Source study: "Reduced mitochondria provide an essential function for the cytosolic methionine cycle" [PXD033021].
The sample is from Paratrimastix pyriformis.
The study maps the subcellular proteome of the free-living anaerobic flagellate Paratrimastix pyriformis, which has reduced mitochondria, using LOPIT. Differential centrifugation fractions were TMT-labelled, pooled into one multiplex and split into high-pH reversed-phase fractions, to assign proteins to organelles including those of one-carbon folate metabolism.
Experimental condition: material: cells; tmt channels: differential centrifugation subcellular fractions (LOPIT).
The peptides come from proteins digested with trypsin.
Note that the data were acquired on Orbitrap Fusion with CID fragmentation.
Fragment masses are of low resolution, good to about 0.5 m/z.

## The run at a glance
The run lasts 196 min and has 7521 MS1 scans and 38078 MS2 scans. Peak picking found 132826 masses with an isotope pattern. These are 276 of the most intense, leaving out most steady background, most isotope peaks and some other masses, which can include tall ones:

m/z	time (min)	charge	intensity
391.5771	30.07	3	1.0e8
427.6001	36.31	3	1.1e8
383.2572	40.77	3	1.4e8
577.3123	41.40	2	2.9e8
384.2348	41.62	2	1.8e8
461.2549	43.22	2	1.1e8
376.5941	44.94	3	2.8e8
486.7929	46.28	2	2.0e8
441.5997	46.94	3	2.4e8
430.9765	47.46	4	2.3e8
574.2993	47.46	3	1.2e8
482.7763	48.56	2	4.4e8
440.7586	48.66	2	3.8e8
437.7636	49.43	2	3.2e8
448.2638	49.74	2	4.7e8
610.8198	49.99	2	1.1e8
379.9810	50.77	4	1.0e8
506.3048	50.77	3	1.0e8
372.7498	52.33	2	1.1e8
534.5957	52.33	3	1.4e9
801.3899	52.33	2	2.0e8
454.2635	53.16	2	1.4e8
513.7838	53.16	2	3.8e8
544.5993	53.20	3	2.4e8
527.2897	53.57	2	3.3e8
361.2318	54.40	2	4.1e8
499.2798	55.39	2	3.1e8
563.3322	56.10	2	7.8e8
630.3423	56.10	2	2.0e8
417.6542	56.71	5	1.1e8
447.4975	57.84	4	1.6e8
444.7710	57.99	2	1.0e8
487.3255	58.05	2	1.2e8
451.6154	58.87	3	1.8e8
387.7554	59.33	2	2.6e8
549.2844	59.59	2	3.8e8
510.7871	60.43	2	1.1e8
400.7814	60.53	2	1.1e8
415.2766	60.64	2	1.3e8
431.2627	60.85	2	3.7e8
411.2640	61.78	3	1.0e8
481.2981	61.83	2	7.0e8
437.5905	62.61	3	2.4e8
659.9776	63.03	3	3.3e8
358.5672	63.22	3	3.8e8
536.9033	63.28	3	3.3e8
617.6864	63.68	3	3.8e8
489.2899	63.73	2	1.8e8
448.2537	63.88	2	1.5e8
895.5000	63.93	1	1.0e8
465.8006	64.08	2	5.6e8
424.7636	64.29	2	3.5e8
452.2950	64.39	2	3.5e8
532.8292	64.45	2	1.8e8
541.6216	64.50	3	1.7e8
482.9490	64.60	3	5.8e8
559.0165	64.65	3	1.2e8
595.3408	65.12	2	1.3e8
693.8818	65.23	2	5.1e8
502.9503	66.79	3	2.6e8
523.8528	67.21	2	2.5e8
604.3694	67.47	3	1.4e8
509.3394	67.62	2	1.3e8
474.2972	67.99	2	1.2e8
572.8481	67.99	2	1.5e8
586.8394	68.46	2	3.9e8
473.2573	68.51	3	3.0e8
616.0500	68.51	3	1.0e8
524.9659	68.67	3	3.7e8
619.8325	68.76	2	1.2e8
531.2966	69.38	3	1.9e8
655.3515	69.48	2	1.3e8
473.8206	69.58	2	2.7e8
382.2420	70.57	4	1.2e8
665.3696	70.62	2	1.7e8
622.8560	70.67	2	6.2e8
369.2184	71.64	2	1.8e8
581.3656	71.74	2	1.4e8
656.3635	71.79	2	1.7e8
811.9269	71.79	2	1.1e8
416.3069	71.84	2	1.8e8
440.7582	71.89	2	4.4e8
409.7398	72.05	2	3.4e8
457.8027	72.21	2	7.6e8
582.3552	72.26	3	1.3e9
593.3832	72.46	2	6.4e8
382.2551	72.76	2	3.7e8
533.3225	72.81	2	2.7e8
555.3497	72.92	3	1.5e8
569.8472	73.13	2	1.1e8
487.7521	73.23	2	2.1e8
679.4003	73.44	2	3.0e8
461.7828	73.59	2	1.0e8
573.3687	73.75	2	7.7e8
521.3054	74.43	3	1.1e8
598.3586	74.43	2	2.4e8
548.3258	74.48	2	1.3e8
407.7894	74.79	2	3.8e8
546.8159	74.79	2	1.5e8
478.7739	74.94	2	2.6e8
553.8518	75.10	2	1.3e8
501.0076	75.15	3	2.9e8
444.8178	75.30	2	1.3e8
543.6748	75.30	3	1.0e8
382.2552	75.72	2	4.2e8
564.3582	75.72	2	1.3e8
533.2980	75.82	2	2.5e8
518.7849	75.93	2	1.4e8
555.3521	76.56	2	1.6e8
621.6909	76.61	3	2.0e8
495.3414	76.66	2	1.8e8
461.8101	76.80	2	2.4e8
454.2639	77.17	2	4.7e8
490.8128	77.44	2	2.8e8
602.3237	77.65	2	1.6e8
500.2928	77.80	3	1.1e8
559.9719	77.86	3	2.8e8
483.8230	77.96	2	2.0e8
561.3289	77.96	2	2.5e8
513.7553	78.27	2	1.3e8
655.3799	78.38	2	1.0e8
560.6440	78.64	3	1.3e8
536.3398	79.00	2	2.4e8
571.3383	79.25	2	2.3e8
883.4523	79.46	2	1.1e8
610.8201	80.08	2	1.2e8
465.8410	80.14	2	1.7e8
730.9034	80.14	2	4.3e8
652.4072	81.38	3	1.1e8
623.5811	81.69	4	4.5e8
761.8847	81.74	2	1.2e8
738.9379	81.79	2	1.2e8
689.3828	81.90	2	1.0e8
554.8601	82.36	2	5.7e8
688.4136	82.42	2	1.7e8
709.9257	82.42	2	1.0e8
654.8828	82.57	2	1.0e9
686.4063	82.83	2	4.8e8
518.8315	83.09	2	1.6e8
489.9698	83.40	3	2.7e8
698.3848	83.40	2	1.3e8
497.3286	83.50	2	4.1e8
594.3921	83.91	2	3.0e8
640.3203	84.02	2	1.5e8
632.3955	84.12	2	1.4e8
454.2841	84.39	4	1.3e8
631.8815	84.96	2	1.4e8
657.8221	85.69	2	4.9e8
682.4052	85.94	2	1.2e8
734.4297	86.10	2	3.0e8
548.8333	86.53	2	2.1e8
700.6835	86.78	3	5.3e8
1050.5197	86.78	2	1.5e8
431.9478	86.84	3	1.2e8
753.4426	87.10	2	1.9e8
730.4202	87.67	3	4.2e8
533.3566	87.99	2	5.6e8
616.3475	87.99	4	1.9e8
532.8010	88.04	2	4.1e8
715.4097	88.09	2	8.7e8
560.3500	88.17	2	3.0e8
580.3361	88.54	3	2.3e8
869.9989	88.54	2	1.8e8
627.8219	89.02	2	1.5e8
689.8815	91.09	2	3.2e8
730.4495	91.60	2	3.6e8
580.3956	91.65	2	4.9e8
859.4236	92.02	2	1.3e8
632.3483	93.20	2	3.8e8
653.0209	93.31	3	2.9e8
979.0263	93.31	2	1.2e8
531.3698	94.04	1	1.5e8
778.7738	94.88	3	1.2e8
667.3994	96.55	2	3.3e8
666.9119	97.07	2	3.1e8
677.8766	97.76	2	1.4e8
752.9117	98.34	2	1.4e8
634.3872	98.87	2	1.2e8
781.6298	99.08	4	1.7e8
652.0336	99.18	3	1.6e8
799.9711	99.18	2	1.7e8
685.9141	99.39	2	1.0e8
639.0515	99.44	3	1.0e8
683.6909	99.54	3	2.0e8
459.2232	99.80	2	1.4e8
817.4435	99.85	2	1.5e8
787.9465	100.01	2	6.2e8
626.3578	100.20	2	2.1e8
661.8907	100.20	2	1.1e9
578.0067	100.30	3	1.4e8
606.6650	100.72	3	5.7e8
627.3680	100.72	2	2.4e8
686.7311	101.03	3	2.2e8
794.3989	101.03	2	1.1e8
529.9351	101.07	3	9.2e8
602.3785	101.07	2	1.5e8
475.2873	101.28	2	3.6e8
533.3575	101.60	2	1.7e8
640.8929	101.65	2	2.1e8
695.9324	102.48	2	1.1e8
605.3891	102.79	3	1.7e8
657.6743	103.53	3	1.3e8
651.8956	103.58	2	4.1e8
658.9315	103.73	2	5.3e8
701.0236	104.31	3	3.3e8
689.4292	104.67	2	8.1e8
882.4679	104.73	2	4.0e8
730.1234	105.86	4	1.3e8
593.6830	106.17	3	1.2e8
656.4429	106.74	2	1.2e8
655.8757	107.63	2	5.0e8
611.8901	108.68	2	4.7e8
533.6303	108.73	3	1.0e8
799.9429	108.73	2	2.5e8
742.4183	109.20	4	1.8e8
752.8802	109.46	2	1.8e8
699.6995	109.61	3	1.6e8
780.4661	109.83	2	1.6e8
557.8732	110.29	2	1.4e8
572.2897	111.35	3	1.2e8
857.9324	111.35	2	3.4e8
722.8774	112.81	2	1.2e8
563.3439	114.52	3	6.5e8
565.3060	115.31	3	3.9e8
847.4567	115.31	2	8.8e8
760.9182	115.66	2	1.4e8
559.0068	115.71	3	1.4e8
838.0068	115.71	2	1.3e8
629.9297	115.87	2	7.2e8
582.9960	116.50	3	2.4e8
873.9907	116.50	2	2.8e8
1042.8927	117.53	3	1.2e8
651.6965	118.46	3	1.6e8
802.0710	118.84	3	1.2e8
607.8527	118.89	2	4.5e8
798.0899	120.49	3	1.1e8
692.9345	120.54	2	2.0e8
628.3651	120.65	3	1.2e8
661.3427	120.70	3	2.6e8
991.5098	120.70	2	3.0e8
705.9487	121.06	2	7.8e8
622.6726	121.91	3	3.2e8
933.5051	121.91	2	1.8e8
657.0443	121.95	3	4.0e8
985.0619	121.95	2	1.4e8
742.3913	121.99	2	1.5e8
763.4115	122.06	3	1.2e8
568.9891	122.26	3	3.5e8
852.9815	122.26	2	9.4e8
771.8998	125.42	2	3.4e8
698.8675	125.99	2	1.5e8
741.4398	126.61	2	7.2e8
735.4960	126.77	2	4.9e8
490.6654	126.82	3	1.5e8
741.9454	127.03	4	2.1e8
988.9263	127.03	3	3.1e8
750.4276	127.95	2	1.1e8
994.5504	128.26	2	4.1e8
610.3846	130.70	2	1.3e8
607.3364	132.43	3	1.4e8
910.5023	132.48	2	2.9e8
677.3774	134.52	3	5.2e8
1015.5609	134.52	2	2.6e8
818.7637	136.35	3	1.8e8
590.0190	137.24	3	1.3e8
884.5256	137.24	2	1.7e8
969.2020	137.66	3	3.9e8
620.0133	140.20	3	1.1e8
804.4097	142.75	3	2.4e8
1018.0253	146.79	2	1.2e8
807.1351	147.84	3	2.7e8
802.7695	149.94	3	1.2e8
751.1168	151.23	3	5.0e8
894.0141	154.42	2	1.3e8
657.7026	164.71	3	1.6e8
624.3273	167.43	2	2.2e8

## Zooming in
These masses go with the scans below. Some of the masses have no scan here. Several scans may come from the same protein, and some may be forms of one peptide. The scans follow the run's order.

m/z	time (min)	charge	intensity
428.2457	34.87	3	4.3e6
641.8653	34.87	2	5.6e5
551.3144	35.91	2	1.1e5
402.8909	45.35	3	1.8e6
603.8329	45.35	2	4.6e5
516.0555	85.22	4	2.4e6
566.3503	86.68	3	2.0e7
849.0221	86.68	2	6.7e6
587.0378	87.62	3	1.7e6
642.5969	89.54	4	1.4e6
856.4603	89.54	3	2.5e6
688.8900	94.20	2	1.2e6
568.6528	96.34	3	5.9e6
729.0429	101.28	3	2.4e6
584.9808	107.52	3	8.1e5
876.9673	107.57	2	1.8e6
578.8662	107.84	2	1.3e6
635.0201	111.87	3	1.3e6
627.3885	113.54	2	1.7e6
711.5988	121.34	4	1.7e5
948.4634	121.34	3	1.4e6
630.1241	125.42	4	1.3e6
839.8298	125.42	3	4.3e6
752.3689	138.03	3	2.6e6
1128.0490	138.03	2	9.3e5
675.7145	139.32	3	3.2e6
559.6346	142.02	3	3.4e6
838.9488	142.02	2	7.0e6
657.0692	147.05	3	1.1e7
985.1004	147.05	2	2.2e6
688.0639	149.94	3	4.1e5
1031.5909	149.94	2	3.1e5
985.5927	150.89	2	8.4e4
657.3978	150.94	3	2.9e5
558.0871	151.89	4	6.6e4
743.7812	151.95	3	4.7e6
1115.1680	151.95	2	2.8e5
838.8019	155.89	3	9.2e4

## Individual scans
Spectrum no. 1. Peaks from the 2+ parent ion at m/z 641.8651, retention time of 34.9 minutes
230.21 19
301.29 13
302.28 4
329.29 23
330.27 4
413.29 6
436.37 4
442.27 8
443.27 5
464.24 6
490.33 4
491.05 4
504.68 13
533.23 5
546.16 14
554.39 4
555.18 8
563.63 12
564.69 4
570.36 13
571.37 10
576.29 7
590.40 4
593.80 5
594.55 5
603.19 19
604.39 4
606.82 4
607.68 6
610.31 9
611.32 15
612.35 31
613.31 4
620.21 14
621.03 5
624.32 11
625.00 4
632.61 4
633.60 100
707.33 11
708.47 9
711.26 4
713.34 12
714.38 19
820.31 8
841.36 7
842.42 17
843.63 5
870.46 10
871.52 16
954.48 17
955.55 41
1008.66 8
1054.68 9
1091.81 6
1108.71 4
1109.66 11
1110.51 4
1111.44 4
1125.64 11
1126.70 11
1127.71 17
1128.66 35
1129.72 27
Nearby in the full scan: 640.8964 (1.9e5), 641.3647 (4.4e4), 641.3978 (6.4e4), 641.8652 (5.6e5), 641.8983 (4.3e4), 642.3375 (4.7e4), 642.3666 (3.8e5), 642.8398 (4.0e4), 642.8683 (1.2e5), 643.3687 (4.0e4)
Proposed sequence: (tmt)-VLQHYHTR (0.99)
Fragment ions:
301.29,a1
329.29,b1
413.29,y3
442.27,b2
570.36,b3
576.29,y4
707.33,b4
713.34,y5
841.36,y6
870.46,b5
954.48,y7
1108.71,b7

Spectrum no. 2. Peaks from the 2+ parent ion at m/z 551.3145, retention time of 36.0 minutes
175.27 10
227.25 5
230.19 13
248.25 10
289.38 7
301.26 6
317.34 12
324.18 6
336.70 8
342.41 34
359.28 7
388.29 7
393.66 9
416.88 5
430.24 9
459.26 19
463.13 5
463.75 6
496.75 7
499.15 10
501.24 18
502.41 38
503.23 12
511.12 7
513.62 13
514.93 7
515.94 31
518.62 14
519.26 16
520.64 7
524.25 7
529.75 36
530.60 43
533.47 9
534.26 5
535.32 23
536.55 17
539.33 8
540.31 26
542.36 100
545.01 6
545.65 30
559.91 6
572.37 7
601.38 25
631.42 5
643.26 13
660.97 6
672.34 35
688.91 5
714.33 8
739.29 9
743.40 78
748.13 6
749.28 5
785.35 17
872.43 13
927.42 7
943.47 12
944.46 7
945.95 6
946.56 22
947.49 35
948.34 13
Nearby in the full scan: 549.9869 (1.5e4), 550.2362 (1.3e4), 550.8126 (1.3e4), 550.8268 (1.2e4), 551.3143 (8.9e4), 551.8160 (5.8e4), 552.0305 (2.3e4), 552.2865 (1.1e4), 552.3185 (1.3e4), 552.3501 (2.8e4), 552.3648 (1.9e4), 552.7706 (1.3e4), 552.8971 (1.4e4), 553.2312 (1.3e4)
Proposed sequence: (tmt)-SAAAAAAPSR (0.99)
Fragment ions:
359.28,y3
388.29,b2
393.66,y9(2+)
430.24,y4
459.26,b3
501.24,y5
542.36,parent-H2O(2+)
572.37,y6
601.38,b5
643.26,y7
672.34,b6
714.33,y8
743.40,b7
785.35,y9
927.42,b9

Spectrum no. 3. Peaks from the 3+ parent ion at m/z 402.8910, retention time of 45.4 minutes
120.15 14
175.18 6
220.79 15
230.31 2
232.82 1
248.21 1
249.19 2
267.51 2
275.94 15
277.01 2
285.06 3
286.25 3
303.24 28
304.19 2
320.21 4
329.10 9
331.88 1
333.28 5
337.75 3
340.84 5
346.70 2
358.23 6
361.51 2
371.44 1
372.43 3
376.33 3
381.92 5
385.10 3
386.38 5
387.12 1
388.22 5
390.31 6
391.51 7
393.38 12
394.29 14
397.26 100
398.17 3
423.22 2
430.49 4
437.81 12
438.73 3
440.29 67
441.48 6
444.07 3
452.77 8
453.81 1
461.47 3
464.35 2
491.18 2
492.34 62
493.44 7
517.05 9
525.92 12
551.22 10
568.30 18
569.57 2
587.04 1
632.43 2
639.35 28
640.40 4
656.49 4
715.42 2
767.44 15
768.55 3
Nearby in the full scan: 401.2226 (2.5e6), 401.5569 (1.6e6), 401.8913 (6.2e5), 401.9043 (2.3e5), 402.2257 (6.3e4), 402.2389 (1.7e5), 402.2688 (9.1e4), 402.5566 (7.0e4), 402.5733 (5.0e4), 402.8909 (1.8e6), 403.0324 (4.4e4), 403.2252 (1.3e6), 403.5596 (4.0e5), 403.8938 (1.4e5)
Proposed sequence: (tmt)-YVFQHQR (0.99)
Fragment ions:
120.15,imm. F
175.18,y1
220.79,y3(2+)
303.24,y2
358.23,y5(2+)
393.38,b1
397.26,parent-H2O(3+)
440.29,y3
441.48,y3 M+1
452.77,b5(2+)
492.34,b2
493.44,b2 M+1
517.05,b6(2+)
568.30,y4
639.35,b3
640.40,b3 M+1
715.42,y5
767.44,b4
768.55,b4 M+1

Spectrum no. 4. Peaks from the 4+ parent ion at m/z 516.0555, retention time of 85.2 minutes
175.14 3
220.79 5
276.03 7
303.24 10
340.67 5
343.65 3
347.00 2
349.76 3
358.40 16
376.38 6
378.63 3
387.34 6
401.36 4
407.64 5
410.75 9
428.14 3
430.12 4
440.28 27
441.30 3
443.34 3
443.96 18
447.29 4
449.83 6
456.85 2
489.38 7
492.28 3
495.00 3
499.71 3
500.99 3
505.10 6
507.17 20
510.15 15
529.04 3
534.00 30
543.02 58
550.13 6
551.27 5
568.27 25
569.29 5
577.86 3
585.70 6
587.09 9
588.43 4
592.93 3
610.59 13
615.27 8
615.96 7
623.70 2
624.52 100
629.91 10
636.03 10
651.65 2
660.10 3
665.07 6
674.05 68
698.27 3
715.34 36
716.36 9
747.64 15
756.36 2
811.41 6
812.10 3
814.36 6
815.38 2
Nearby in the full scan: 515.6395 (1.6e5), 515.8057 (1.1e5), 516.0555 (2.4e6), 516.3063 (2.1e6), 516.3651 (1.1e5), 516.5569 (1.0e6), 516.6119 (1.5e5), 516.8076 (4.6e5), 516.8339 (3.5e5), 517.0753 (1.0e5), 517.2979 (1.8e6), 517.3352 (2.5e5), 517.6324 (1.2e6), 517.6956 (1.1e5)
Against scan 3, the neutral mass is about 854.54 Da heavier. The peaks in common include scan 3's y1, y2, y3, y4, y5 and y5(2+).
Proposed sequence: (tmt)-K(tmt)VSLPTYVFQHQR (0.99)
Fragment ions:
175.14,y1
303.24,y2
358.40,y5(2+)
440.28,y3
441.30,y3 M+1
443.96,b4(2+)
489.38,y7(2+)
534.00,b6-H2O(2+)
543.02,b6(2+)
568.27,y4
569.29,y4 M+1
588.43,y9(2+)
615.27,b7-H2O(2+)
624.52,b7(2+)
629.91,b12(3+)
636.03,y10-H2O(2+)
674.05,b8(2+)
715.34,y5
716.36,y5 M+1
747.64,b9(2+)
814.36,y6
815.38,y6 M+1

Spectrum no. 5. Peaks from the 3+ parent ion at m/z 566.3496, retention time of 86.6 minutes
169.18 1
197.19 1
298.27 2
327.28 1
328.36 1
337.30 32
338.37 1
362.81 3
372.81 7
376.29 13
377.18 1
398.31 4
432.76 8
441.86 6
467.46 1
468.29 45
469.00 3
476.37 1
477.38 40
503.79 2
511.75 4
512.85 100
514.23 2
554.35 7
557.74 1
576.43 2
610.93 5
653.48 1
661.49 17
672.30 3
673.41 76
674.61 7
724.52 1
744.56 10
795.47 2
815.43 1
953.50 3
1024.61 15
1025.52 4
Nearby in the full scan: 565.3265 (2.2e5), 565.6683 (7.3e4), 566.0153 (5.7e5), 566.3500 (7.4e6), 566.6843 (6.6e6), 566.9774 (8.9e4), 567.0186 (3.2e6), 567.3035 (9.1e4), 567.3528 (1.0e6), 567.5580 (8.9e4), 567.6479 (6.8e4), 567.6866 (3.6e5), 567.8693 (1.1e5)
Proposed sequence: (tmt)-ALAPAAASAAPVTK(tmt) (0.99)
Fragment ions:
337.30,y4(2+)
362.81,b6(2+)
372.81,y5(2+)
376.29,y1
377.18,y1 M+1
398.31,b7(2+)
432.76,b8-H2O(2+)
441.86,b8(2+)
468.29,b9-H2O(2+)
477.38,y2
503.79,b10-H2O(2+)
512.85,b10(2+)
554.35,a4
576.43,y3
610.93,b12(2+)
653.48,b5
661.49,b13(2+)
673.41,y4
724.52,b6
744.56,y5
795.47,b7
953.50,b9
1024.61,b10
1025.52,b10 M+1

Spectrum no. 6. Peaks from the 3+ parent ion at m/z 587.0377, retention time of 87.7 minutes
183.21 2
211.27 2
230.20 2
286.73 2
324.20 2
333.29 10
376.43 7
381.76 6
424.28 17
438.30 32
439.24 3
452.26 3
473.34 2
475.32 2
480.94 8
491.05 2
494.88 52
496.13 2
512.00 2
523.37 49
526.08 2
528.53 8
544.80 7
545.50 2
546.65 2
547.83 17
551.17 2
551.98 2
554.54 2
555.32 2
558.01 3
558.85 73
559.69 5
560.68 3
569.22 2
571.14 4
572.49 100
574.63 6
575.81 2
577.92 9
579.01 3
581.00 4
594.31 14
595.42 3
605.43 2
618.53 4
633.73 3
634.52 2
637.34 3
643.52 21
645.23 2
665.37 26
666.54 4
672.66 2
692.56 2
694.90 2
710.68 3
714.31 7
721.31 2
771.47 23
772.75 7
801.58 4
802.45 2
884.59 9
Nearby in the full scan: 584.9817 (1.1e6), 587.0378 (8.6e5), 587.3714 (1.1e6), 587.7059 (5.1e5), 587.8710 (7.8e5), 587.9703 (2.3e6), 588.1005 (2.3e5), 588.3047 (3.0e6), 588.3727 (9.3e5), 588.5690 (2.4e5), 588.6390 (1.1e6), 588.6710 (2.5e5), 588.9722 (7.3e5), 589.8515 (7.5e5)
Proposed sequence: (tmt)-GGLAHPLLGAAPVK(tmt) (0.99)
Fragment ions:
333.29,b5(2+)
376.43,y1
438.30,b7(2+)
494.88,b8(2+)
523.37,b9(2+)
528.53,b4
547.83,y9(2+)
558.85,b10(2+)
572.49,y3
594.31,b11(2+)
643.52,y4
665.37,b5
666.54,b5 M+1
771.47,y6
884.59,y7

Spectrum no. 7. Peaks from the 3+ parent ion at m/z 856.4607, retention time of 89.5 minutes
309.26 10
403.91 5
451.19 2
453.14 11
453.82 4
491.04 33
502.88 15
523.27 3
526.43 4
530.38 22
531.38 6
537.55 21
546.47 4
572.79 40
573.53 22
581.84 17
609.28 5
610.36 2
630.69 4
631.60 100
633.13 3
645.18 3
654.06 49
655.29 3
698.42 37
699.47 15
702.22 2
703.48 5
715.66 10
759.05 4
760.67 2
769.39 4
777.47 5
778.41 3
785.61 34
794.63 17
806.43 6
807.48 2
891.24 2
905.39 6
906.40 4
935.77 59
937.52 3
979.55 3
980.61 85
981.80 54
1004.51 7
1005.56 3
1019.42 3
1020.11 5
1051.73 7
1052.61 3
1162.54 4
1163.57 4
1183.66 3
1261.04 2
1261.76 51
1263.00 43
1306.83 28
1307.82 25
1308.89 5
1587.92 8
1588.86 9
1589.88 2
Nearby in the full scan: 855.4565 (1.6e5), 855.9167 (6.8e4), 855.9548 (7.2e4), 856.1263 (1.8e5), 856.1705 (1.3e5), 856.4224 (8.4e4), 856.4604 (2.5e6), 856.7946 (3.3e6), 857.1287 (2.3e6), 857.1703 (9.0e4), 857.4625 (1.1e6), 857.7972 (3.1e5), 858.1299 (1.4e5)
Proposed sequence: (tmt)-NSGSC(cam)AVVSAVPASAPNAPAPGK(tmt) (0.90)
Fragment ions:
453.14,b7(2+)
491.04,y8(2+)
502.88,b8(2+)
526.43,y9(2+)
530.38,y3
531.38,y3 M+1
581.84,b10(2+)
631.60,b11(2+)
654.06,y12(2+)
698.42,y5
699.47,y5 M+1
703.48,y13(2+)
715.66,b13(2+)
759.05,b14(2+)
769.39,y6
785.61,b15-H2O(2+)
794.63,b15(2+)
806.43,b6
807.48,b6 M+1
891.24,b17-H2O(2+)
905.39,b7
906.40,b7 M+1
935.77,b18(2+)
980.61,y8
981.80,y8 M+1
1004.51,b8
1005.56,b8 M+1
1051.73,y9
1052.61,y9 M+1
1162.54,b10
1163.57,b10 M+1
1261.76,b11
1306.83,y12
1307.82,y12 M+1
1587.92,b15
1588.86,b15 M+1

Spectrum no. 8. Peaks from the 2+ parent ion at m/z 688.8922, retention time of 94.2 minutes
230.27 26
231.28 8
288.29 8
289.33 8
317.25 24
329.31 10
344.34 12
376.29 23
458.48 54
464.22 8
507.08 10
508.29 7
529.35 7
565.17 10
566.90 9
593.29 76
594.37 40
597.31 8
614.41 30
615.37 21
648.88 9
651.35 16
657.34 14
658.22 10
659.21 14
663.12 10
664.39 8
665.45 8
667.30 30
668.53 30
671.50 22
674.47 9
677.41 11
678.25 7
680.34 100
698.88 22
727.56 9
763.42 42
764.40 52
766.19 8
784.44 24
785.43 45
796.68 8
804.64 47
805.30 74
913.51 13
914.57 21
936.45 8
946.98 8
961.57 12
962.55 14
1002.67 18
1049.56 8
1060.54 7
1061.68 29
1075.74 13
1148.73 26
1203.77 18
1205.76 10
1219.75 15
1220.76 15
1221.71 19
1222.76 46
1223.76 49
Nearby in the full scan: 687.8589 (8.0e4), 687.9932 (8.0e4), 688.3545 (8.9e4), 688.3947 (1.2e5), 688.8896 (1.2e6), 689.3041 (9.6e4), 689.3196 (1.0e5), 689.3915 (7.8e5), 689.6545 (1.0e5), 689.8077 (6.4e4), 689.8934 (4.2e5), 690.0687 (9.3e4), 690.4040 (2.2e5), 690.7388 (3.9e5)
Proposed sequence: (tmt)-SFEVAPTLGAR (0.98)
Fragment ions:
289.33,a1
317.25,b1
464.22,b2
593.29,b3
597.31,y6-NH3
614.41,y6
664.39,a4
674.47,b4-H2O
680.34,parent-H2O(2+)
763.42,b5
784.44,y8
913.51,y9
961.57,b7
1060.54,y10

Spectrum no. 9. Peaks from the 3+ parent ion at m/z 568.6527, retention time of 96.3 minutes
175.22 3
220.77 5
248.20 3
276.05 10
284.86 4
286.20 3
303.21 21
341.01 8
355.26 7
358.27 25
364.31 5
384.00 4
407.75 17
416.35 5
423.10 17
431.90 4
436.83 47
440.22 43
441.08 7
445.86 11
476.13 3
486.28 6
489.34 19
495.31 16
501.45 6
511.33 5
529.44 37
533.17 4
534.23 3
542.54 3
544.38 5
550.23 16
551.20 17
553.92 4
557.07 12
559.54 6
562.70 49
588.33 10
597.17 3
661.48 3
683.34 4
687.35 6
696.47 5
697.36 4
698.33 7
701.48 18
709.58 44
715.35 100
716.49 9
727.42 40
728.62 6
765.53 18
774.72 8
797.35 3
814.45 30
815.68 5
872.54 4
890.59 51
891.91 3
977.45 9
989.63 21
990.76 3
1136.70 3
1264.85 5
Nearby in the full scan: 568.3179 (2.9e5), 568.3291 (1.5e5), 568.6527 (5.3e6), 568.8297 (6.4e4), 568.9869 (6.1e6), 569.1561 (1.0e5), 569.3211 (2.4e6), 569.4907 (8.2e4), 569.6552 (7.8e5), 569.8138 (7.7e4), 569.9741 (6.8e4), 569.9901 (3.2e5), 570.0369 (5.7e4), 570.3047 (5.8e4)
Compared with scan 4, the neutral mass is about 357.26 Da lighter. The peaks in common include scan 4's y1, y2, y3, y5, y5(2+), y6, y7(2+) and y9(2+). Shifted by that mass, divided by the ion's charge: scan 4's b7(2+) to 445.86 (b6(2+) here), b8(2+) to 495.31 (b7(2+) here).
Proposed sequence: (tmt)-VSLPTYVFQHQR (0.99)
Fragment ions:
175.22,y1
220.77,y3(2+)
284.86,y4(2+)
286.20,y2-NH3
303.21,y2
358.27,y5(2+)
407.75,y6(2+)
416.35,b2
436.83,b6-H2O(2+)
440.22,y3
441.08,y3 M+1
445.86,b6(2+)
486.28,b7-H2O(2+)
489.34,y7(2+)
495.31,b7(2+)
501.45,a3
511.33,b3-H2O
529.44,b3
550.23,y4-H2O
551.20,y4-NH3
562.70,parent-H2O(3+)
588.33,y9(2+)
698.33,y5-NH3
701.48,b10(2+)
715.35,y5
716.49,y5 M+1
727.42,b5
728.62,b5 M+1
765.53,b11(2+)
814.45,y6
872.54,b6-H2O
890.59,b6
977.45,y7
989.63,b7
990.76,b7 M+1
1136.70,b8
1264.85,b9

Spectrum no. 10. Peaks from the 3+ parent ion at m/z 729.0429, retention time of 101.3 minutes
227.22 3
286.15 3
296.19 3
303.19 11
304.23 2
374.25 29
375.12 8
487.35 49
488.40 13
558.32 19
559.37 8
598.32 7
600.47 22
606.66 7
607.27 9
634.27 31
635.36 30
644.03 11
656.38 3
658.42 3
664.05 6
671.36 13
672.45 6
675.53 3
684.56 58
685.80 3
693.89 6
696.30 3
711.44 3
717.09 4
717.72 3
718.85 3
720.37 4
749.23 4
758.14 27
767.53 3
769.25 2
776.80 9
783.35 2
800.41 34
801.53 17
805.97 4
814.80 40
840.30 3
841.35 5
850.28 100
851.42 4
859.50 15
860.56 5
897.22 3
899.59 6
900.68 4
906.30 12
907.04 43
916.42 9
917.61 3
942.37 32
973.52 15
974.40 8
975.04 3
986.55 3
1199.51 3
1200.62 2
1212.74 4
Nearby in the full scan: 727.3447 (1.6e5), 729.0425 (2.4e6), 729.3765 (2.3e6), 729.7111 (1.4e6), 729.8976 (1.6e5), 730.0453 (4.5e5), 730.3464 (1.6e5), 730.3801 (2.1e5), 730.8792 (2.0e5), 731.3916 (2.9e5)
Proposed sequence: (tmt)-AM(ox)ADPQGGPESVELALAQR (0.99)
Fragment ions:
286.15,y2-NH3
303.19,y2
374.25,y3
375.12,y3 M+1
487.35,y4
488.40,y4 M+1
558.32,y5
559.37,y5 M+1
600.47,b10(2+)
607.27,y11(2+)
634.27,b4
644.03,b11(2+)
664.05,y13(2+)
671.36,y6
672.45,y6 M+1
684.56,b12-H2O(2+)
758.14,b13(2+)
776.80,y15(2+)
800.41,y7
801.53,y7 M+1
814.80,b14(2+)
850.28,b15(2+)
859.50,b6
860.56,b6 M+1
899.59,y8
900.68,y8 M+1
906.30,b16(2+)
916.42,b7
917.61,b7 M+1
942.37,b17(2+)
973.52,b8
974.40,b8 M+1
986.55,y9
1199.51,b10
1212.74,y11

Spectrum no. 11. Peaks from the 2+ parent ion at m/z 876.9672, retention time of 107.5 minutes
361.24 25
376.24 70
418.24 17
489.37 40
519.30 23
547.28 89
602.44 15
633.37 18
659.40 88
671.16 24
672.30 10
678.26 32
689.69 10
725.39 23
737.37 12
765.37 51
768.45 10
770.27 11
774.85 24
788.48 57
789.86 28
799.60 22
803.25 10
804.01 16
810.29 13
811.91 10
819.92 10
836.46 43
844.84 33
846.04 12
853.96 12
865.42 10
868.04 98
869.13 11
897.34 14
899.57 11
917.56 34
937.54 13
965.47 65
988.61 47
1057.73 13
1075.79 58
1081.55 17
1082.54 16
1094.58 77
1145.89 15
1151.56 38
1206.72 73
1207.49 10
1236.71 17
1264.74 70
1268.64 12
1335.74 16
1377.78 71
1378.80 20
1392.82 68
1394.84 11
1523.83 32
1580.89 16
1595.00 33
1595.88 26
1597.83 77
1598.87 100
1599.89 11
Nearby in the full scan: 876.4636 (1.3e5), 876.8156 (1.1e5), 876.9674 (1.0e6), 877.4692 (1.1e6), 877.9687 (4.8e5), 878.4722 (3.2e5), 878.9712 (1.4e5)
Proposed sequence: (tmt)-MGEMSAEEGLLK(tmt) (0.99)
Fragment ions:
361.24,b1
376.24,y1
418.24,b2
489.37,y2
519.30,a3
547.28,b3
602.44,y3
659.40,y4
678.26,b4
737.37,a5
765.37,b5
788.48,y5
836.46,b6
868.04,parent-H2O(2+)
899.57,y6-H2O
917.56,y6
965.47,b7
988.61,y7
1057.73,y8-H2O
1075.79,y8
1094.58,b8
1151.56,b9
1206.72,y9
1264.74,b10
1335.74,y10
1377.78,b11
1378.80,b11 M+1
1392.82,y11

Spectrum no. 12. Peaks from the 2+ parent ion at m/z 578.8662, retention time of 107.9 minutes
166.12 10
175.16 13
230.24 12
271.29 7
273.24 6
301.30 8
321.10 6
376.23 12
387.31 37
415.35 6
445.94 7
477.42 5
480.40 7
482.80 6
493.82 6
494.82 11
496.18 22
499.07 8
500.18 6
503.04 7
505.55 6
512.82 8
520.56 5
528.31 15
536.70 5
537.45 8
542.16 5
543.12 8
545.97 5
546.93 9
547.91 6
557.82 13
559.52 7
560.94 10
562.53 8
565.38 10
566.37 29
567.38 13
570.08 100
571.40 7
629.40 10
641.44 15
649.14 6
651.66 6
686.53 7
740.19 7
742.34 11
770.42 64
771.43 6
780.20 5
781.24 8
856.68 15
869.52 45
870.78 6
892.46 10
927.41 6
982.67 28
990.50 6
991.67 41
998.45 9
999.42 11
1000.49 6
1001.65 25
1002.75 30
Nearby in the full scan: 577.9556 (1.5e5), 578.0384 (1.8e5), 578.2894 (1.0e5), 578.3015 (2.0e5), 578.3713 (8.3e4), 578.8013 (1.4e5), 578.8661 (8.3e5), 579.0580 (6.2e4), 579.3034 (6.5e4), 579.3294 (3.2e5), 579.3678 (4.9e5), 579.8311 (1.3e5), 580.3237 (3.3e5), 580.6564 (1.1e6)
Proposed sequence: (tmt)-ANILEVIR (0.65); else (tmt)-ANLLEVIR (0.35)
Fragment ions (first sequence):
175.16,y1
273.24,a1
301.30,b1
387.31,y3 or a2
415.35,b2
528.31,b3
570.08,parent-H2O(2+)
629.40,y5
641.44,b4
770.42,b5
771.43,b5 M+1
856.68,y7
869.52,b6
982.67,b7

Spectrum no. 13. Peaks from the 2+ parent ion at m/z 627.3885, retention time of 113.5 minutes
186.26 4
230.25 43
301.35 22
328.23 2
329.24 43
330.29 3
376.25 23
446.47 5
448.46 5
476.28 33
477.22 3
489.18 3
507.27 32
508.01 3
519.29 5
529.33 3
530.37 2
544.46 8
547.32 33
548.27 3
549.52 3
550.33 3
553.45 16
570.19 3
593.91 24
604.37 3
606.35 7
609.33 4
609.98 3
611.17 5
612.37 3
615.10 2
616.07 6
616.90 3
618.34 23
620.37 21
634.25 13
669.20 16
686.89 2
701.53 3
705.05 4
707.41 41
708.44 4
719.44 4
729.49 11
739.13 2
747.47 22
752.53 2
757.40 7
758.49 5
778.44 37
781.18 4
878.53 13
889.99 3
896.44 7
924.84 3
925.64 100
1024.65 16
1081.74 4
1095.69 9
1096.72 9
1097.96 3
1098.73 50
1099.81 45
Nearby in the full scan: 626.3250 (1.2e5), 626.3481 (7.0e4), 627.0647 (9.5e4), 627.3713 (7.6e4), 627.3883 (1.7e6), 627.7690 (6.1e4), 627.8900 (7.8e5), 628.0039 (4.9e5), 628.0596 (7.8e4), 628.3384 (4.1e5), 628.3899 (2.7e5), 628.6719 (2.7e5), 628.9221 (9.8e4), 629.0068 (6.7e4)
Proposed sequence: (tmt)-VFASLMK(tmt) (0.99)
Fragment ions:
301.35,a1
329.24,b1
376.25,y1
476.28,b2
477.22,b2 M+1
507.27,y2
519.29,a3
529.33,b3-H2O
547.32,b3
548.27,b3 M+1
606.35,a4
618.34,parent-H2O(2+)
620.37,y3
634.25,b4
707.41,y4
708.44,y4 M+1
719.44,a5
729.49,b5-H2O
747.47,b5
778.44,y5
878.53,b6
925.64,y6

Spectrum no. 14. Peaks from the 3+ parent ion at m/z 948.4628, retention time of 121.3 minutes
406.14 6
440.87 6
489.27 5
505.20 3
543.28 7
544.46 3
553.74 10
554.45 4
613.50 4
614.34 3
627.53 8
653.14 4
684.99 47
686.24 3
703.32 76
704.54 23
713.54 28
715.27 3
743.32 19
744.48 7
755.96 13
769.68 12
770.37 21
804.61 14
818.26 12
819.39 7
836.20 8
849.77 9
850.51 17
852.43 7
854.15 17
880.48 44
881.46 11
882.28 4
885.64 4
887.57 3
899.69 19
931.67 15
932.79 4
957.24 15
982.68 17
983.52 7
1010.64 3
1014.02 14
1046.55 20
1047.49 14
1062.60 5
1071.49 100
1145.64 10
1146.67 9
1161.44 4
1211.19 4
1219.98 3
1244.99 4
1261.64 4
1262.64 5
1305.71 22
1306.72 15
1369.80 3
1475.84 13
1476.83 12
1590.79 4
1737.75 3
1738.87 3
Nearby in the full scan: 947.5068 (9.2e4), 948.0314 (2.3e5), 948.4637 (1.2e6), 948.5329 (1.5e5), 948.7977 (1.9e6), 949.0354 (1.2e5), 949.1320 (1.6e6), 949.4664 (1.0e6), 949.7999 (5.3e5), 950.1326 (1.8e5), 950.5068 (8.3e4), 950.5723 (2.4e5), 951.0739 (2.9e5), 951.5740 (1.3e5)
Proposed sequence: (tmt)-AIEAEHPEFN(deam)GLC(cam)VDLDPTVSGSR (0.98)
Fragment ions:
406.14,y4
440.87,b6(2+)
489.27,b7(2+)
505.20,y5
543.28,b3
544.46,b3 M+1
553.74,b8(2+)
627.53,b9(2+)
684.99,b10(2+)
703.32,y7
713.54,b11(2+)
743.32,b5
744.48,b5 M+1
770.37,b12(2+)
818.26,y8
819.39,y8 M+1
849.77,b13(2+)
880.48,b6
881.46,b6 M+1
899.69,b14(2+)
931.67,y9
932.79,y9 M+1
957.24,b15(2+)
982.68,y18(2+)
1046.55,y10
1047.49,y10 M+1
1071.49,b17(2+)
1145.64,y11
1146.67,y11 M+1
1305.71,y12
1306.72,y12 M+1
1475.84,y14
1476.83,y14 M+1
1590.79,y15
1737.75,y16
1738.87,y16 M+1

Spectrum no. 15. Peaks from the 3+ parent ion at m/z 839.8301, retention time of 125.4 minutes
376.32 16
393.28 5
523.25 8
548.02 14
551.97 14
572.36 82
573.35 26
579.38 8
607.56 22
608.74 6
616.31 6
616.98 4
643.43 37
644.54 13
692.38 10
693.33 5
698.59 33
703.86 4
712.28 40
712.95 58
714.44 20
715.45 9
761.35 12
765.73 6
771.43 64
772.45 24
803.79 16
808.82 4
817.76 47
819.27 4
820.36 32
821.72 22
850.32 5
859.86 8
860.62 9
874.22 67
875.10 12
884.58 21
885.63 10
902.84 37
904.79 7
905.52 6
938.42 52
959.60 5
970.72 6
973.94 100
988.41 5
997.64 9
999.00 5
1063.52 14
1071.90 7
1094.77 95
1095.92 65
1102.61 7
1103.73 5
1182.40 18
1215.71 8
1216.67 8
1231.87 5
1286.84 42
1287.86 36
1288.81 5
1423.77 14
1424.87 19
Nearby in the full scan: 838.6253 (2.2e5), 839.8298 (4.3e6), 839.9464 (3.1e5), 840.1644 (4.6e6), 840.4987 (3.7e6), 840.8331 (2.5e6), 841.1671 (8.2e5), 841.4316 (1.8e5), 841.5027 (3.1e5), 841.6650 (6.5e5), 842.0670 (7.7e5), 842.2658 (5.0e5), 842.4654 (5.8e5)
Relative to scan 6, this peptide measures about 758.38 Da heavier. Recurring here: scan 6's y1, y3, y4, y6, y7 and y9(2+). Moved by the same mass, divided by the ion's charge: scan 6's b4 to 1286.84 (b10 here), b5 to 1423.77 (b11 here), b5(2+) to 712.28 (b11(2+) here), b7(2+) to 817.76 (b13(2+) here), b8(2+) to 874.22 (b14(2+) here).
Proposed sequence: (tmt)-YWIQPAGGLAHPLLGAAPVK(tmt) (0.99)
Fragment ions:
376.32,y1
393.28,b1
523.25,b7(2+)
548.02,y9(2+)
551.97,b8(2+)
572.36,y3
573.35,y3 M+1
579.38,b2
616.31,y10(2+)
643.43,y4
644.54,y4 M+1
692.38,b3
693.33,b3 M+1
712.28,b11(2+)
714.44,y5
715.45,y5 M+1
761.35,b12(2+)
765.73,y14(2+)
771.43,y6
772.45,y6 M+1
817.76,b13(2+)
820.36,b4
874.22,b14(2+)
884.58,y7
885.63,y7 M+1
902.84,b15(2+)
938.42,b16(2+)
973.94,b17(2+)
988.41,b6
997.64,y8
1071.90,b19(2+)
1094.77,y9
1095.92,y9 M+1
1102.61,b8
1103.73,b8 M+1
1215.71,b9
1216.67,b9 M+1
1231.87,y10
1286.84,b10
1287.86,b10 M+1
1423.77,b11

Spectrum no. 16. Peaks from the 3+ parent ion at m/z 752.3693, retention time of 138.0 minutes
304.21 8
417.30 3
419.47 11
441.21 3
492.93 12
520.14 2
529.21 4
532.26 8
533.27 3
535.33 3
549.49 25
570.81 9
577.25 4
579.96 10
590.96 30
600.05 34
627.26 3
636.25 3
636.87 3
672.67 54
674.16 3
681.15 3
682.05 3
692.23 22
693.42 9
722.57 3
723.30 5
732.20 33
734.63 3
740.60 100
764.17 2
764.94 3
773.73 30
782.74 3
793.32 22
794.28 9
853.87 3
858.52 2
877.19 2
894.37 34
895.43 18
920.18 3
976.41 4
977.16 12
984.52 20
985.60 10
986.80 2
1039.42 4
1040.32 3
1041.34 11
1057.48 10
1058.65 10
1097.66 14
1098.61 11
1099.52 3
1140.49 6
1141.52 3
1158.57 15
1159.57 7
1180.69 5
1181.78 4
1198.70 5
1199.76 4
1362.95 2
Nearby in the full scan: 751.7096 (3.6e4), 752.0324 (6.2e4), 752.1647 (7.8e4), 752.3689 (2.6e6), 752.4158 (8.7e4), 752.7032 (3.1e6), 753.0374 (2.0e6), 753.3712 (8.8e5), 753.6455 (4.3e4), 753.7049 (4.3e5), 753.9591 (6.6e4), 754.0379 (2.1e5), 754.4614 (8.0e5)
Proposed sequence: (tmt)-FAEYPFITYTTC(cam)DIER (0.99)
Fragment ions:
304.21,y2
417.30,y3
419.47,b5(2+)
492.93,b6(2+)
529.21,y8(2+)
532.26,y4
533.27,y4 M+1
549.49,b7(2+) or a3
570.81,y9-H2O(2+)
577.25,b3
579.96,y9(2+)
590.96,b8-H2O(2+)
600.05,b8(2+)
636.25,y10(2+)
672.67,b9-H2O(2+)
692.23,y5
693.42,y5 M+1
732.20,b10(2+)
793.32,y6
794.28,y6 M+1
894.37,y7
895.43,y7 M+1
920.18,b13(2+)
976.41,b14(2+)
984.52,b6
985.60,b6 M+1
1041.34,b15(2+)
1057.48,y8
1097.66,b7
1098.61,b7 M+1
1140.49,y9-H2O
1158.57,y9
1159.57,y9 M+1
1180.69,b8-H2O
1181.78,b8-H2O M+1
1198.70,b8
1199.76,b8 M+1

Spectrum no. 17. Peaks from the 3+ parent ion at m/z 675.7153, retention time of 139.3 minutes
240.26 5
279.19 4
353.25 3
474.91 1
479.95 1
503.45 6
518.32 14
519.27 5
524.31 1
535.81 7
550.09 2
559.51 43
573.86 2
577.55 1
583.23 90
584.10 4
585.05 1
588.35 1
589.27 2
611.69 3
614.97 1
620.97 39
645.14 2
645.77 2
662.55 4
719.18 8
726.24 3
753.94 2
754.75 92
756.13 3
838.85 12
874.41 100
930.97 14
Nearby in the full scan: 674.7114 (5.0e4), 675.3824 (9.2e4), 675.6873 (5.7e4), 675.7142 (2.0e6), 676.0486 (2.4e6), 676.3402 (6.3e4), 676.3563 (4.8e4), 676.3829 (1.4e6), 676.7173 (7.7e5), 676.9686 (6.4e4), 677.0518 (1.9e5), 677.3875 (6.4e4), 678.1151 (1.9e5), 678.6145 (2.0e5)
Proposed sequence: (tmt)-LFAHHLVGANFAPAALF (0.99)
Fragment ions:
279.19,y2
503.45,b12(3+)
518.32,y5
519.27,y5 M+1
535.81,b13(3+)
559.51,b14(3+)
583.23,b15(3+)
620.97,b16(3+)
719.18,b11(2+)
754.75,b12(2+)
838.85,b14(2+)
874.41,b15(2+)
930.97,b16(2+)

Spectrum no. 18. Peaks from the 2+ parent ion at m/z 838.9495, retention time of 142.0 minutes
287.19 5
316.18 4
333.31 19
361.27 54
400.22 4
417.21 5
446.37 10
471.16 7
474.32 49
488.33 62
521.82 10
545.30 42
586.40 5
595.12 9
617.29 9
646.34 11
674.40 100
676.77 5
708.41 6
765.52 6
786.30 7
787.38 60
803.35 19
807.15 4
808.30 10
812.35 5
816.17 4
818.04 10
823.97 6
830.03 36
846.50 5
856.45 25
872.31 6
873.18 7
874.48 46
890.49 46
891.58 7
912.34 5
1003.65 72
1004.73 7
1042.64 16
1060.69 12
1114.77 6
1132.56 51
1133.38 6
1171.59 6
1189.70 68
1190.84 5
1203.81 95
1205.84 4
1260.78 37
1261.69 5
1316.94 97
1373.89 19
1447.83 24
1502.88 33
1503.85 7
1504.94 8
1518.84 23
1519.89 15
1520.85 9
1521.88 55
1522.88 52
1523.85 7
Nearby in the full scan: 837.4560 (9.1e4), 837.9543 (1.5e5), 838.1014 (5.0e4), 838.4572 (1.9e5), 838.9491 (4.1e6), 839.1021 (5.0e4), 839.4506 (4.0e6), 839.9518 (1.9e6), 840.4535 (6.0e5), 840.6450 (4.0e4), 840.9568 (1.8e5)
Proposed sequence: (tmt)-MLAELSWEALER (0.99)
Fragment ions:
287.19,y2-NH3
333.31,a1
361.27,b1
400.22,y3-NH3
417.21,y3
446.37,a2
474.32,b2
488.33,y4
545.30,b3
617.29,y5
646.34,a4
674.40,b4
786.30,y6-NH3
787.38,b5
803.35,y6
830.03,parent-H2O(2+)
846.50,a6
856.45,b6-H2O
874.48,b6
890.49,y7
891.58,y7 M+1
1003.65,y8
1004.73,y8 M+1
1042.64,b7-H2O
1060.69,b7
1114.77,y9-H2O
1132.56,y9
1133.38,y9 M+1
1171.59,b8-H2O
1189.70,b8
1190.84,b8 M+1
1203.81,y10
1260.78,b9
1261.69,b9 M+1
1316.94,y11
1373.89,b10
1502.88,b11
1503.85,b11 M+1

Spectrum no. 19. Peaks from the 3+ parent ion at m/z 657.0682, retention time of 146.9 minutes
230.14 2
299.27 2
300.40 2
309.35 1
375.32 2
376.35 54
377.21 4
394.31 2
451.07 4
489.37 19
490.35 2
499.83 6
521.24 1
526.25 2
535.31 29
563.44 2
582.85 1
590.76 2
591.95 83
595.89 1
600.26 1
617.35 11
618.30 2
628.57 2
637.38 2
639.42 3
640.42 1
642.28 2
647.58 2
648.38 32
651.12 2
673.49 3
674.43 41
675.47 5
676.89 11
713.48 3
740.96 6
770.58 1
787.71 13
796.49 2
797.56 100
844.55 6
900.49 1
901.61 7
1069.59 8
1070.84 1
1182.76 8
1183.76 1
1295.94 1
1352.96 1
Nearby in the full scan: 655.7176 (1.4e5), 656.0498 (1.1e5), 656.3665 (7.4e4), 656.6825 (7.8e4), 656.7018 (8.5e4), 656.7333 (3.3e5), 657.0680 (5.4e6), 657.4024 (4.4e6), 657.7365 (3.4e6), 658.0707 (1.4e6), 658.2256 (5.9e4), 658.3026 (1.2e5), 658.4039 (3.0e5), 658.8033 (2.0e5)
Proposed sequence: (tmt)-LLGEAMGPALIGQLK(tmt) (0.99)
Fragment ions:
376.35,y1
377.21,y1 M+1
394.31,y5(2+)
489.37,y2
490.35,y2 M+1
499.83,b8(2+)
535.31,b9(2+) or y8(2+)
563.44,y9(2+)
591.95,b10(2+)
617.35,y3
618.30,y3 M+1
639.42,b11-H2O(2+)
648.38,b11(2+)
674.43,y4
675.47,y4 M+1
676.89,b12(2+)
713.48,b5
740.96,b13(2+)
787.71,y5
797.56,b14(2+)
844.55,b6
901.61,b7
1069.59,b9
1182.76,b10
1183.76,b10 M+1

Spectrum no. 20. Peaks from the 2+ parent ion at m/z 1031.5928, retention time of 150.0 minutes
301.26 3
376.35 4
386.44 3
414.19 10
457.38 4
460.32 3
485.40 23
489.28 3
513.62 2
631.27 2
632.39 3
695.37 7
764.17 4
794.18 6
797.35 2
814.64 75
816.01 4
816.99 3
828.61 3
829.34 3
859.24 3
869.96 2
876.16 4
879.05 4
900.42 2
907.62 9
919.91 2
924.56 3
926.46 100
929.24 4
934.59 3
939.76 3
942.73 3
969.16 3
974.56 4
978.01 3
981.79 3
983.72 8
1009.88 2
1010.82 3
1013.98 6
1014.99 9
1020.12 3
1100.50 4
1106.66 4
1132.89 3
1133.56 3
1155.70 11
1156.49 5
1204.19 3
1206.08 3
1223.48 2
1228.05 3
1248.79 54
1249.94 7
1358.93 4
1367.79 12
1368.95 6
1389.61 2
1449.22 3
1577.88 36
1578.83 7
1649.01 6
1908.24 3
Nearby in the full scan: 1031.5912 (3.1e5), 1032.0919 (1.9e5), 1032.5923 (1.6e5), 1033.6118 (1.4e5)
Proposed sequence: (tmt)-ALAPLPDLLDPQETIAR (0.99)
Fragment ions:
301.26,b1
386.44,a2
414.19,b2
457.38,a3
460.32,y4
485.40,b3
814.64,y7
816.01,y15-H2O(2+)
907.62,b7
1155.70,y10
1248.79,b10
1249.94,b10 M+1
1367.79,y12
1368.95,y12 M+1
1577.88,y14
1578.83,y14 M+1
1649.01,y15

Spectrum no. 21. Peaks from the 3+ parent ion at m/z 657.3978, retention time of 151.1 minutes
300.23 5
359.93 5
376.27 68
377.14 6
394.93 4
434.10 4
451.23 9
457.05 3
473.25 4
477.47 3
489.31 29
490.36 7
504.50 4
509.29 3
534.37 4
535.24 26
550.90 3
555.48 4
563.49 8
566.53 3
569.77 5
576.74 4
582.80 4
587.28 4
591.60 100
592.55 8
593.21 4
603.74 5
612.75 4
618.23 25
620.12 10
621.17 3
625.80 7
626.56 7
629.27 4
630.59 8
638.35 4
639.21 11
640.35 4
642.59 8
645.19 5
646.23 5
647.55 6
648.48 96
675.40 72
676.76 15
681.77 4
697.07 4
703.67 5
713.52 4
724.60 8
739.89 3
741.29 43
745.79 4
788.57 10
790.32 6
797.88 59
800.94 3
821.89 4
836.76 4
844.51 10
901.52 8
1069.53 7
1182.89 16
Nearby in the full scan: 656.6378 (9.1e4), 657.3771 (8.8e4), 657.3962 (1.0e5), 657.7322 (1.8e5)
Against scan 19, the neutral mass is about 0.99 Da heavier. The peaks in common include that scan's b10, b10(2+), b11(2+), b12(2+), b13(2+), b14(2+), y1 and y2.
Proposed sequence: (tmt)-LLGEAMGPALIGQ(deam)LK(tmt) (0.99)
Fragment ions:
376.27,y1
377.14,y1 M+1
451.23,b7(2+) or y6(2+)
489.31,y2
490.36,y2 M+1
535.24,b9(2+) or y8(2+)
591.60,b10(2+)
618.23,y3
639.21,b11-H2O(2+)
642.59,b4
648.48,b11(2+)
675.40,y4
676.76,b12(2+)
713.52,b5
741.29,b13(2+)
788.57,y5
797.88,b14(2+)
844.51,b6
901.52,y6 or b7
1182.89,b10

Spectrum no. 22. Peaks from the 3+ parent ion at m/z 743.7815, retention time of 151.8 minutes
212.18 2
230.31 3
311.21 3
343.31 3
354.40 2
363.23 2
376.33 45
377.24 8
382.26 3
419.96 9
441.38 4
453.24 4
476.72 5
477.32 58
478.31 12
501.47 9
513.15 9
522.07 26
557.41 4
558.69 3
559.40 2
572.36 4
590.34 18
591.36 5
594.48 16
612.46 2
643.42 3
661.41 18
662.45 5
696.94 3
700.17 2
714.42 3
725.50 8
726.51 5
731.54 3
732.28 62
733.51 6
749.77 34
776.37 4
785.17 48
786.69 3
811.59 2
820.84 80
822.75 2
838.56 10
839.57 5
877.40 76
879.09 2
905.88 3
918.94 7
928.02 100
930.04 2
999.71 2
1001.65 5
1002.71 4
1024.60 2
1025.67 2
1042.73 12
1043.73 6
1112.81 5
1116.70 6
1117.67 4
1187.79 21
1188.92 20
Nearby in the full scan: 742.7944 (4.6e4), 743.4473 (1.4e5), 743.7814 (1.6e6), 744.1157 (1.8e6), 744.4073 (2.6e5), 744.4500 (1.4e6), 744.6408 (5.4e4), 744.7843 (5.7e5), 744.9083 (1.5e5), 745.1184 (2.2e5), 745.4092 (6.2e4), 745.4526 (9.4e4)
Proposed sequence: (tmt)-LPATLLYDAPNVAALTK(tmt) (0.99)
Fragment ions:
343.31,b1
376.33,y1
377.24,y1 M+1
419.96,b6(2+)
477.32,y2
478.31,y2 M+1
501.47,b7(2+)
513.15,y8-H2O(2+) or y8-NH3(2+)
522.07,y8(2+)
557.41,y9(2+)
572.36,y3-H2O
590.34,y3
591.36,y3 M+1
594.48,b9(2+) or b4-H2O
612.46,b4
661.41,y4
662.45,y4 M+1
714.42,y5-H2O
725.50,b5
749.77,b12(2+)
785.17,b13(2+)
811.59,b14-H2O(2+)
820.84,b14(2+)
838.56,b6
839.57,b6 M+1
877.40,b15(2+)
928.02,b16(2+)
1001.65,b7
1025.67,y8-NH3
1042.73,y8
1043.73,y8 M+1
1116.70,b8
1117.67,b8 M+1
1187.79,b9

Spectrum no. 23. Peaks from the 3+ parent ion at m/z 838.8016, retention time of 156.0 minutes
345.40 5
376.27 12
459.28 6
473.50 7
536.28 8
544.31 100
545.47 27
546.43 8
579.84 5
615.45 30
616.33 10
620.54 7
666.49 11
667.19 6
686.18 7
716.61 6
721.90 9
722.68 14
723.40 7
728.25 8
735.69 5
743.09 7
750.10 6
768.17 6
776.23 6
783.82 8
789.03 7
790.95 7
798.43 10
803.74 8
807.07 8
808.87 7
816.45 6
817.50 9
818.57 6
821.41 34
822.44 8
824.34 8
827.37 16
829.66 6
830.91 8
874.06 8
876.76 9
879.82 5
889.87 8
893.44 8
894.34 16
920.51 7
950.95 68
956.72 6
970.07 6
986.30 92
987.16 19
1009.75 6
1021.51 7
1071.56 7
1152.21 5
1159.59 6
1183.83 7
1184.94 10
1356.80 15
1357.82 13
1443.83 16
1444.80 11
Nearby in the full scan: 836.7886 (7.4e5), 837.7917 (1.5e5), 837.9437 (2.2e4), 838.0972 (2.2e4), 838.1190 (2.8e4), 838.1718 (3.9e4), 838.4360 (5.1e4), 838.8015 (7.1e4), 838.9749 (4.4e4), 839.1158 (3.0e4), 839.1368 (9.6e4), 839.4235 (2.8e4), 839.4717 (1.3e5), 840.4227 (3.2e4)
Proposed sequence: (tmt)-DVVSYTFTDVSPVFLAPAK(tmt) (0.99)
Fragment ions:
345.40,b1
376.27,y1
544.31,y3
545.47,y3 M+1
579.84,y9(2+)
615.45,y4
616.33,y4 M+1
722.68,b11(2+)
894.34,b6 or b14(2+)
950.95,b15(2+)
956.72,y7-H2O
986.30,b16(2+)
1071.56,y8
1356.80,b10
1357.82,b10 M+1
1443.83,b11
1444.80,b11 M+1

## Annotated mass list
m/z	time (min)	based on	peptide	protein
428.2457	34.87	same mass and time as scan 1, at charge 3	(tmt)-VLQHYHTR	Narbonolide/10-deoxymethynolide synthase PikA1 (A0ABQ8U9J5)
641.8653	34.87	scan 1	(tmt)-VLQHYHTR	Narbonolide/10-deoxymethynolide synthase PikA1 (A0ABQ8U9J5)
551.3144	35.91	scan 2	(tmt)-SAAAAAAPSR	Narbonolide/10-deoxymethynolide synthase PikA1 (A0ABQ8U9J5)
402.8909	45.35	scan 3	(tmt)-YVFQHQR	Narbonolide/10-deoxymethynolide synthase PikA1 (A0ABQ8U9J5)
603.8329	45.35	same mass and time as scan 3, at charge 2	(tmt)-YVFQHQR	Narbonolide/10-deoxymethynolide synthase PikA1 (A0ABQ8U9J5)
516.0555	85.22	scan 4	(tmt)-K(tmt)VSLPTYVFQHQR	Narbonolide/10-deoxymethynolide synthase PikA1 (A0ABQ8U9J5)
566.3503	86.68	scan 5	(tmt)-ALAPAAASAAPVTK(tmt)	Narbonolide/10-deoxymethynolide synthase PikA1 (A0ABQ8U9J5)
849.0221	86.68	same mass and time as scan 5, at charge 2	(tmt)-ALAPAAASAAPVTK(tmt)	Narbonolide/10-deoxymethynolide synthase PikA1 (A0ABQ8U9J5)
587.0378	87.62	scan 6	(tmt)-GGLAHPLLGAAPVK(tmt)	Narbonolide/10-deoxymethynolide synthase PikA1 (A0ABQ8U9J5)
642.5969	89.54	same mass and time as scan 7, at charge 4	(tmt)-NSGSC(cam)AVVSAVPASAPNAPAPGK(tmt)	Narbonolide/10-deoxymethynolide synthase PikA1 (A0ABQ8U9J5)
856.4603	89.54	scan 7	(tmt)-NSGSC(cam)AVVSAVPASAPNAPAPGK(tmt)	Narbonolide/10-deoxymethynolide synthase PikA1 (A0ABQ8U9J5)
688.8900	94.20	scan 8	(tmt)-SFEVAPTLGAR	Narbonolide/10-deoxymethynolide synthase PikA1 (A0ABQ8U9J5)
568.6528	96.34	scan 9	(tmt)-VSLPTYVFQHQR	Narbonolide/10-deoxymethynolide synthase PikA1 (A0ABQ8U9J5)
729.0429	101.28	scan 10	(tmt)-AM(ox)ADPQGGPESVELALAQR	Narbonolide/10-deoxymethynolide synthase PikA1 (A0ABQ8U9J5)
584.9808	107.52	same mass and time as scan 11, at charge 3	(tmt)-MGEMSAEEGLLK(tmt)	Narbonolide/10-deoxymethynolide synthase PikA1 (A0ABQ8U9J5)
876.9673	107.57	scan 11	(tmt)-MGEMSAEEGLLK(tmt)	Narbonolide/10-deoxymethynolide synthase PikA1 (A0ABQ8U9J5)
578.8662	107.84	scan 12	(tmt)-ANILEVIR (I or L uncertain)	Narbonolide/10-deoxymethynolide synthase PikA1 (A0ABQ8U9J5)
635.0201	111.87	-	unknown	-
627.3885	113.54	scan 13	(tmt)-VFASLMK(tmt)	Narbonolide/10-deoxymethynolide synthase PikA1 (A0ABQ8U9J5)
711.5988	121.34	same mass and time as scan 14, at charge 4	(tmt)-AIEAEHPEFN(deam)GLC(cam)VDLDPTVSGSR	Narbonolide/10-deoxymethynolide synthase PikA1 (A0ABQ8U9J5)
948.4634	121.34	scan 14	(tmt)-AIEAEHPEFN(deam)GLC(cam)VDLDPTVSGSR	Narbonolide/10-deoxymethynolide synthase PikA1 (A0ABQ8U9J5)
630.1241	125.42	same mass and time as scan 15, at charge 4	(tmt)-YWIQPAGGLAHPLLGAAPVK(tmt)	Narbonolide/10-deoxymethynolide synthase PikA1 (A0ABQ8U9J5)
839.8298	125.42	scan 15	(tmt)-YWIQPAGGLAHPLLGAAPVK(tmt)	Narbonolide/10-deoxymethynolide synthase PikA1 (A0ABQ8U9J5)
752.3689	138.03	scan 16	(tmt)-FAEYPFITYTTC(cam)DIER	Narbonolide/10-deoxymethynolide synthase PikA1 (A0ABQ8U9J5)
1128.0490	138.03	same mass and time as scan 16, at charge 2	(tmt)-FAEYPFITYTTC(cam)DIER	Narbonolide/10-deoxymethynolide synthase PikA1 (A0ABQ8U9J5)
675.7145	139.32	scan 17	(tmt)-LFAHHLVGANFAPAALF	Narbonolide/10-deoxymethynolide synthase PikA1 (A0ABQ8U9J5)
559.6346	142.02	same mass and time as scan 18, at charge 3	(tmt)-MLAELSWEALER	Narbonolide/10-deoxymethynolide synthase PikA1 (A0ABQ8U9J5)
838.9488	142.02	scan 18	(tmt)-MLAELSWEALER	Narbonolide/10-deoxymethynolide synthase PikA1 (A0ABQ8U9J5)
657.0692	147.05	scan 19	(tmt)-LLGEAMGPALIGQLK(tmt)	Narbonolide/10-deoxymethynolide synthase PikA1 (A0ABQ8U9J5)
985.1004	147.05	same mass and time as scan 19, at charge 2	(tmt)-LLGEAMGPALIGQLK(tmt)	Narbonolide/10-deoxymethynolide synthase PikA1 (A0ABQ8U9J5)
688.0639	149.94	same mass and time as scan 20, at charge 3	(tmt)-ALAPLPDLLDPQETIAR	Narbonolide/10-deoxymethynolide synthase PikA1 (A0ABQ8U9J5)
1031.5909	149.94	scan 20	(tmt)-ALAPLPDLLDPQETIAR	Narbonolide/10-deoxymethynolide synthase PikA1 (A0ABQ8U9J5)
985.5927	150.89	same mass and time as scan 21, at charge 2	(tmt)-LLGEAMGPALIGQ(deam)LK(tmt)	Narbonolide/10-deoxymethynolide synthase PikA1 (A0ABQ8U9J5)
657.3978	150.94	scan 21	(tmt)-LLGEAMGPALIGQ(deam)LK(tmt)	Narbonolide/10-deoxymethynolide synthase PikA1 (A0ABQ8U9J5)
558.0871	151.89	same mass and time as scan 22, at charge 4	(tmt)-LPATLLYDAPNVAALTK(tmt)	Narbonolide/10-deoxymethynolide synthase PikA1 (A0ABQ8U9J5)
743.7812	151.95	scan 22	(tmt)-LPATLLYDAPNVAALTK(tmt)	Narbonolide/10-deoxymethynolide synthase PikA1 (A0ABQ8U9J5)
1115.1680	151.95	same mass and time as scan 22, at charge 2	(tmt)-LPATLLYDAPNVAALTK(tmt)	Narbonolide/10-deoxymethynolide synthase PikA1 (A0ABQ8U9J5)
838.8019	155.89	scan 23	(tmt)-DVVSYTFTDVSPVFLAPAK(tmt)	Narbonolide/10-deoxymethynolide synthase PikA1 (A0ABQ8U9J5)

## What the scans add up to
- Scans 1, 2, 3, 4, 5, 6, 7, 8, 9, 10, 11, 12, 13, 14, 15, 16, 17, 18, 19, 20, 21, 22 and 23: 22 peptides of Narbonolide/10-deoxymethynolide synthase PikA1 (PAPYR_8948, A0ABQ8U9J5). These scans cover residues 10156-10172, 10179-10211, 10336-10352, 10426-10432, 10521-10534, 10662-10673, 10704-10722, 10813-10831, 10834-10849, 10968-10978, 11020-11042, 11064-11078, 11165-11188, 11486-11493, 11521-11530, 11544-11551, 11593-11609 and 11746-11757 of its 17079 residues.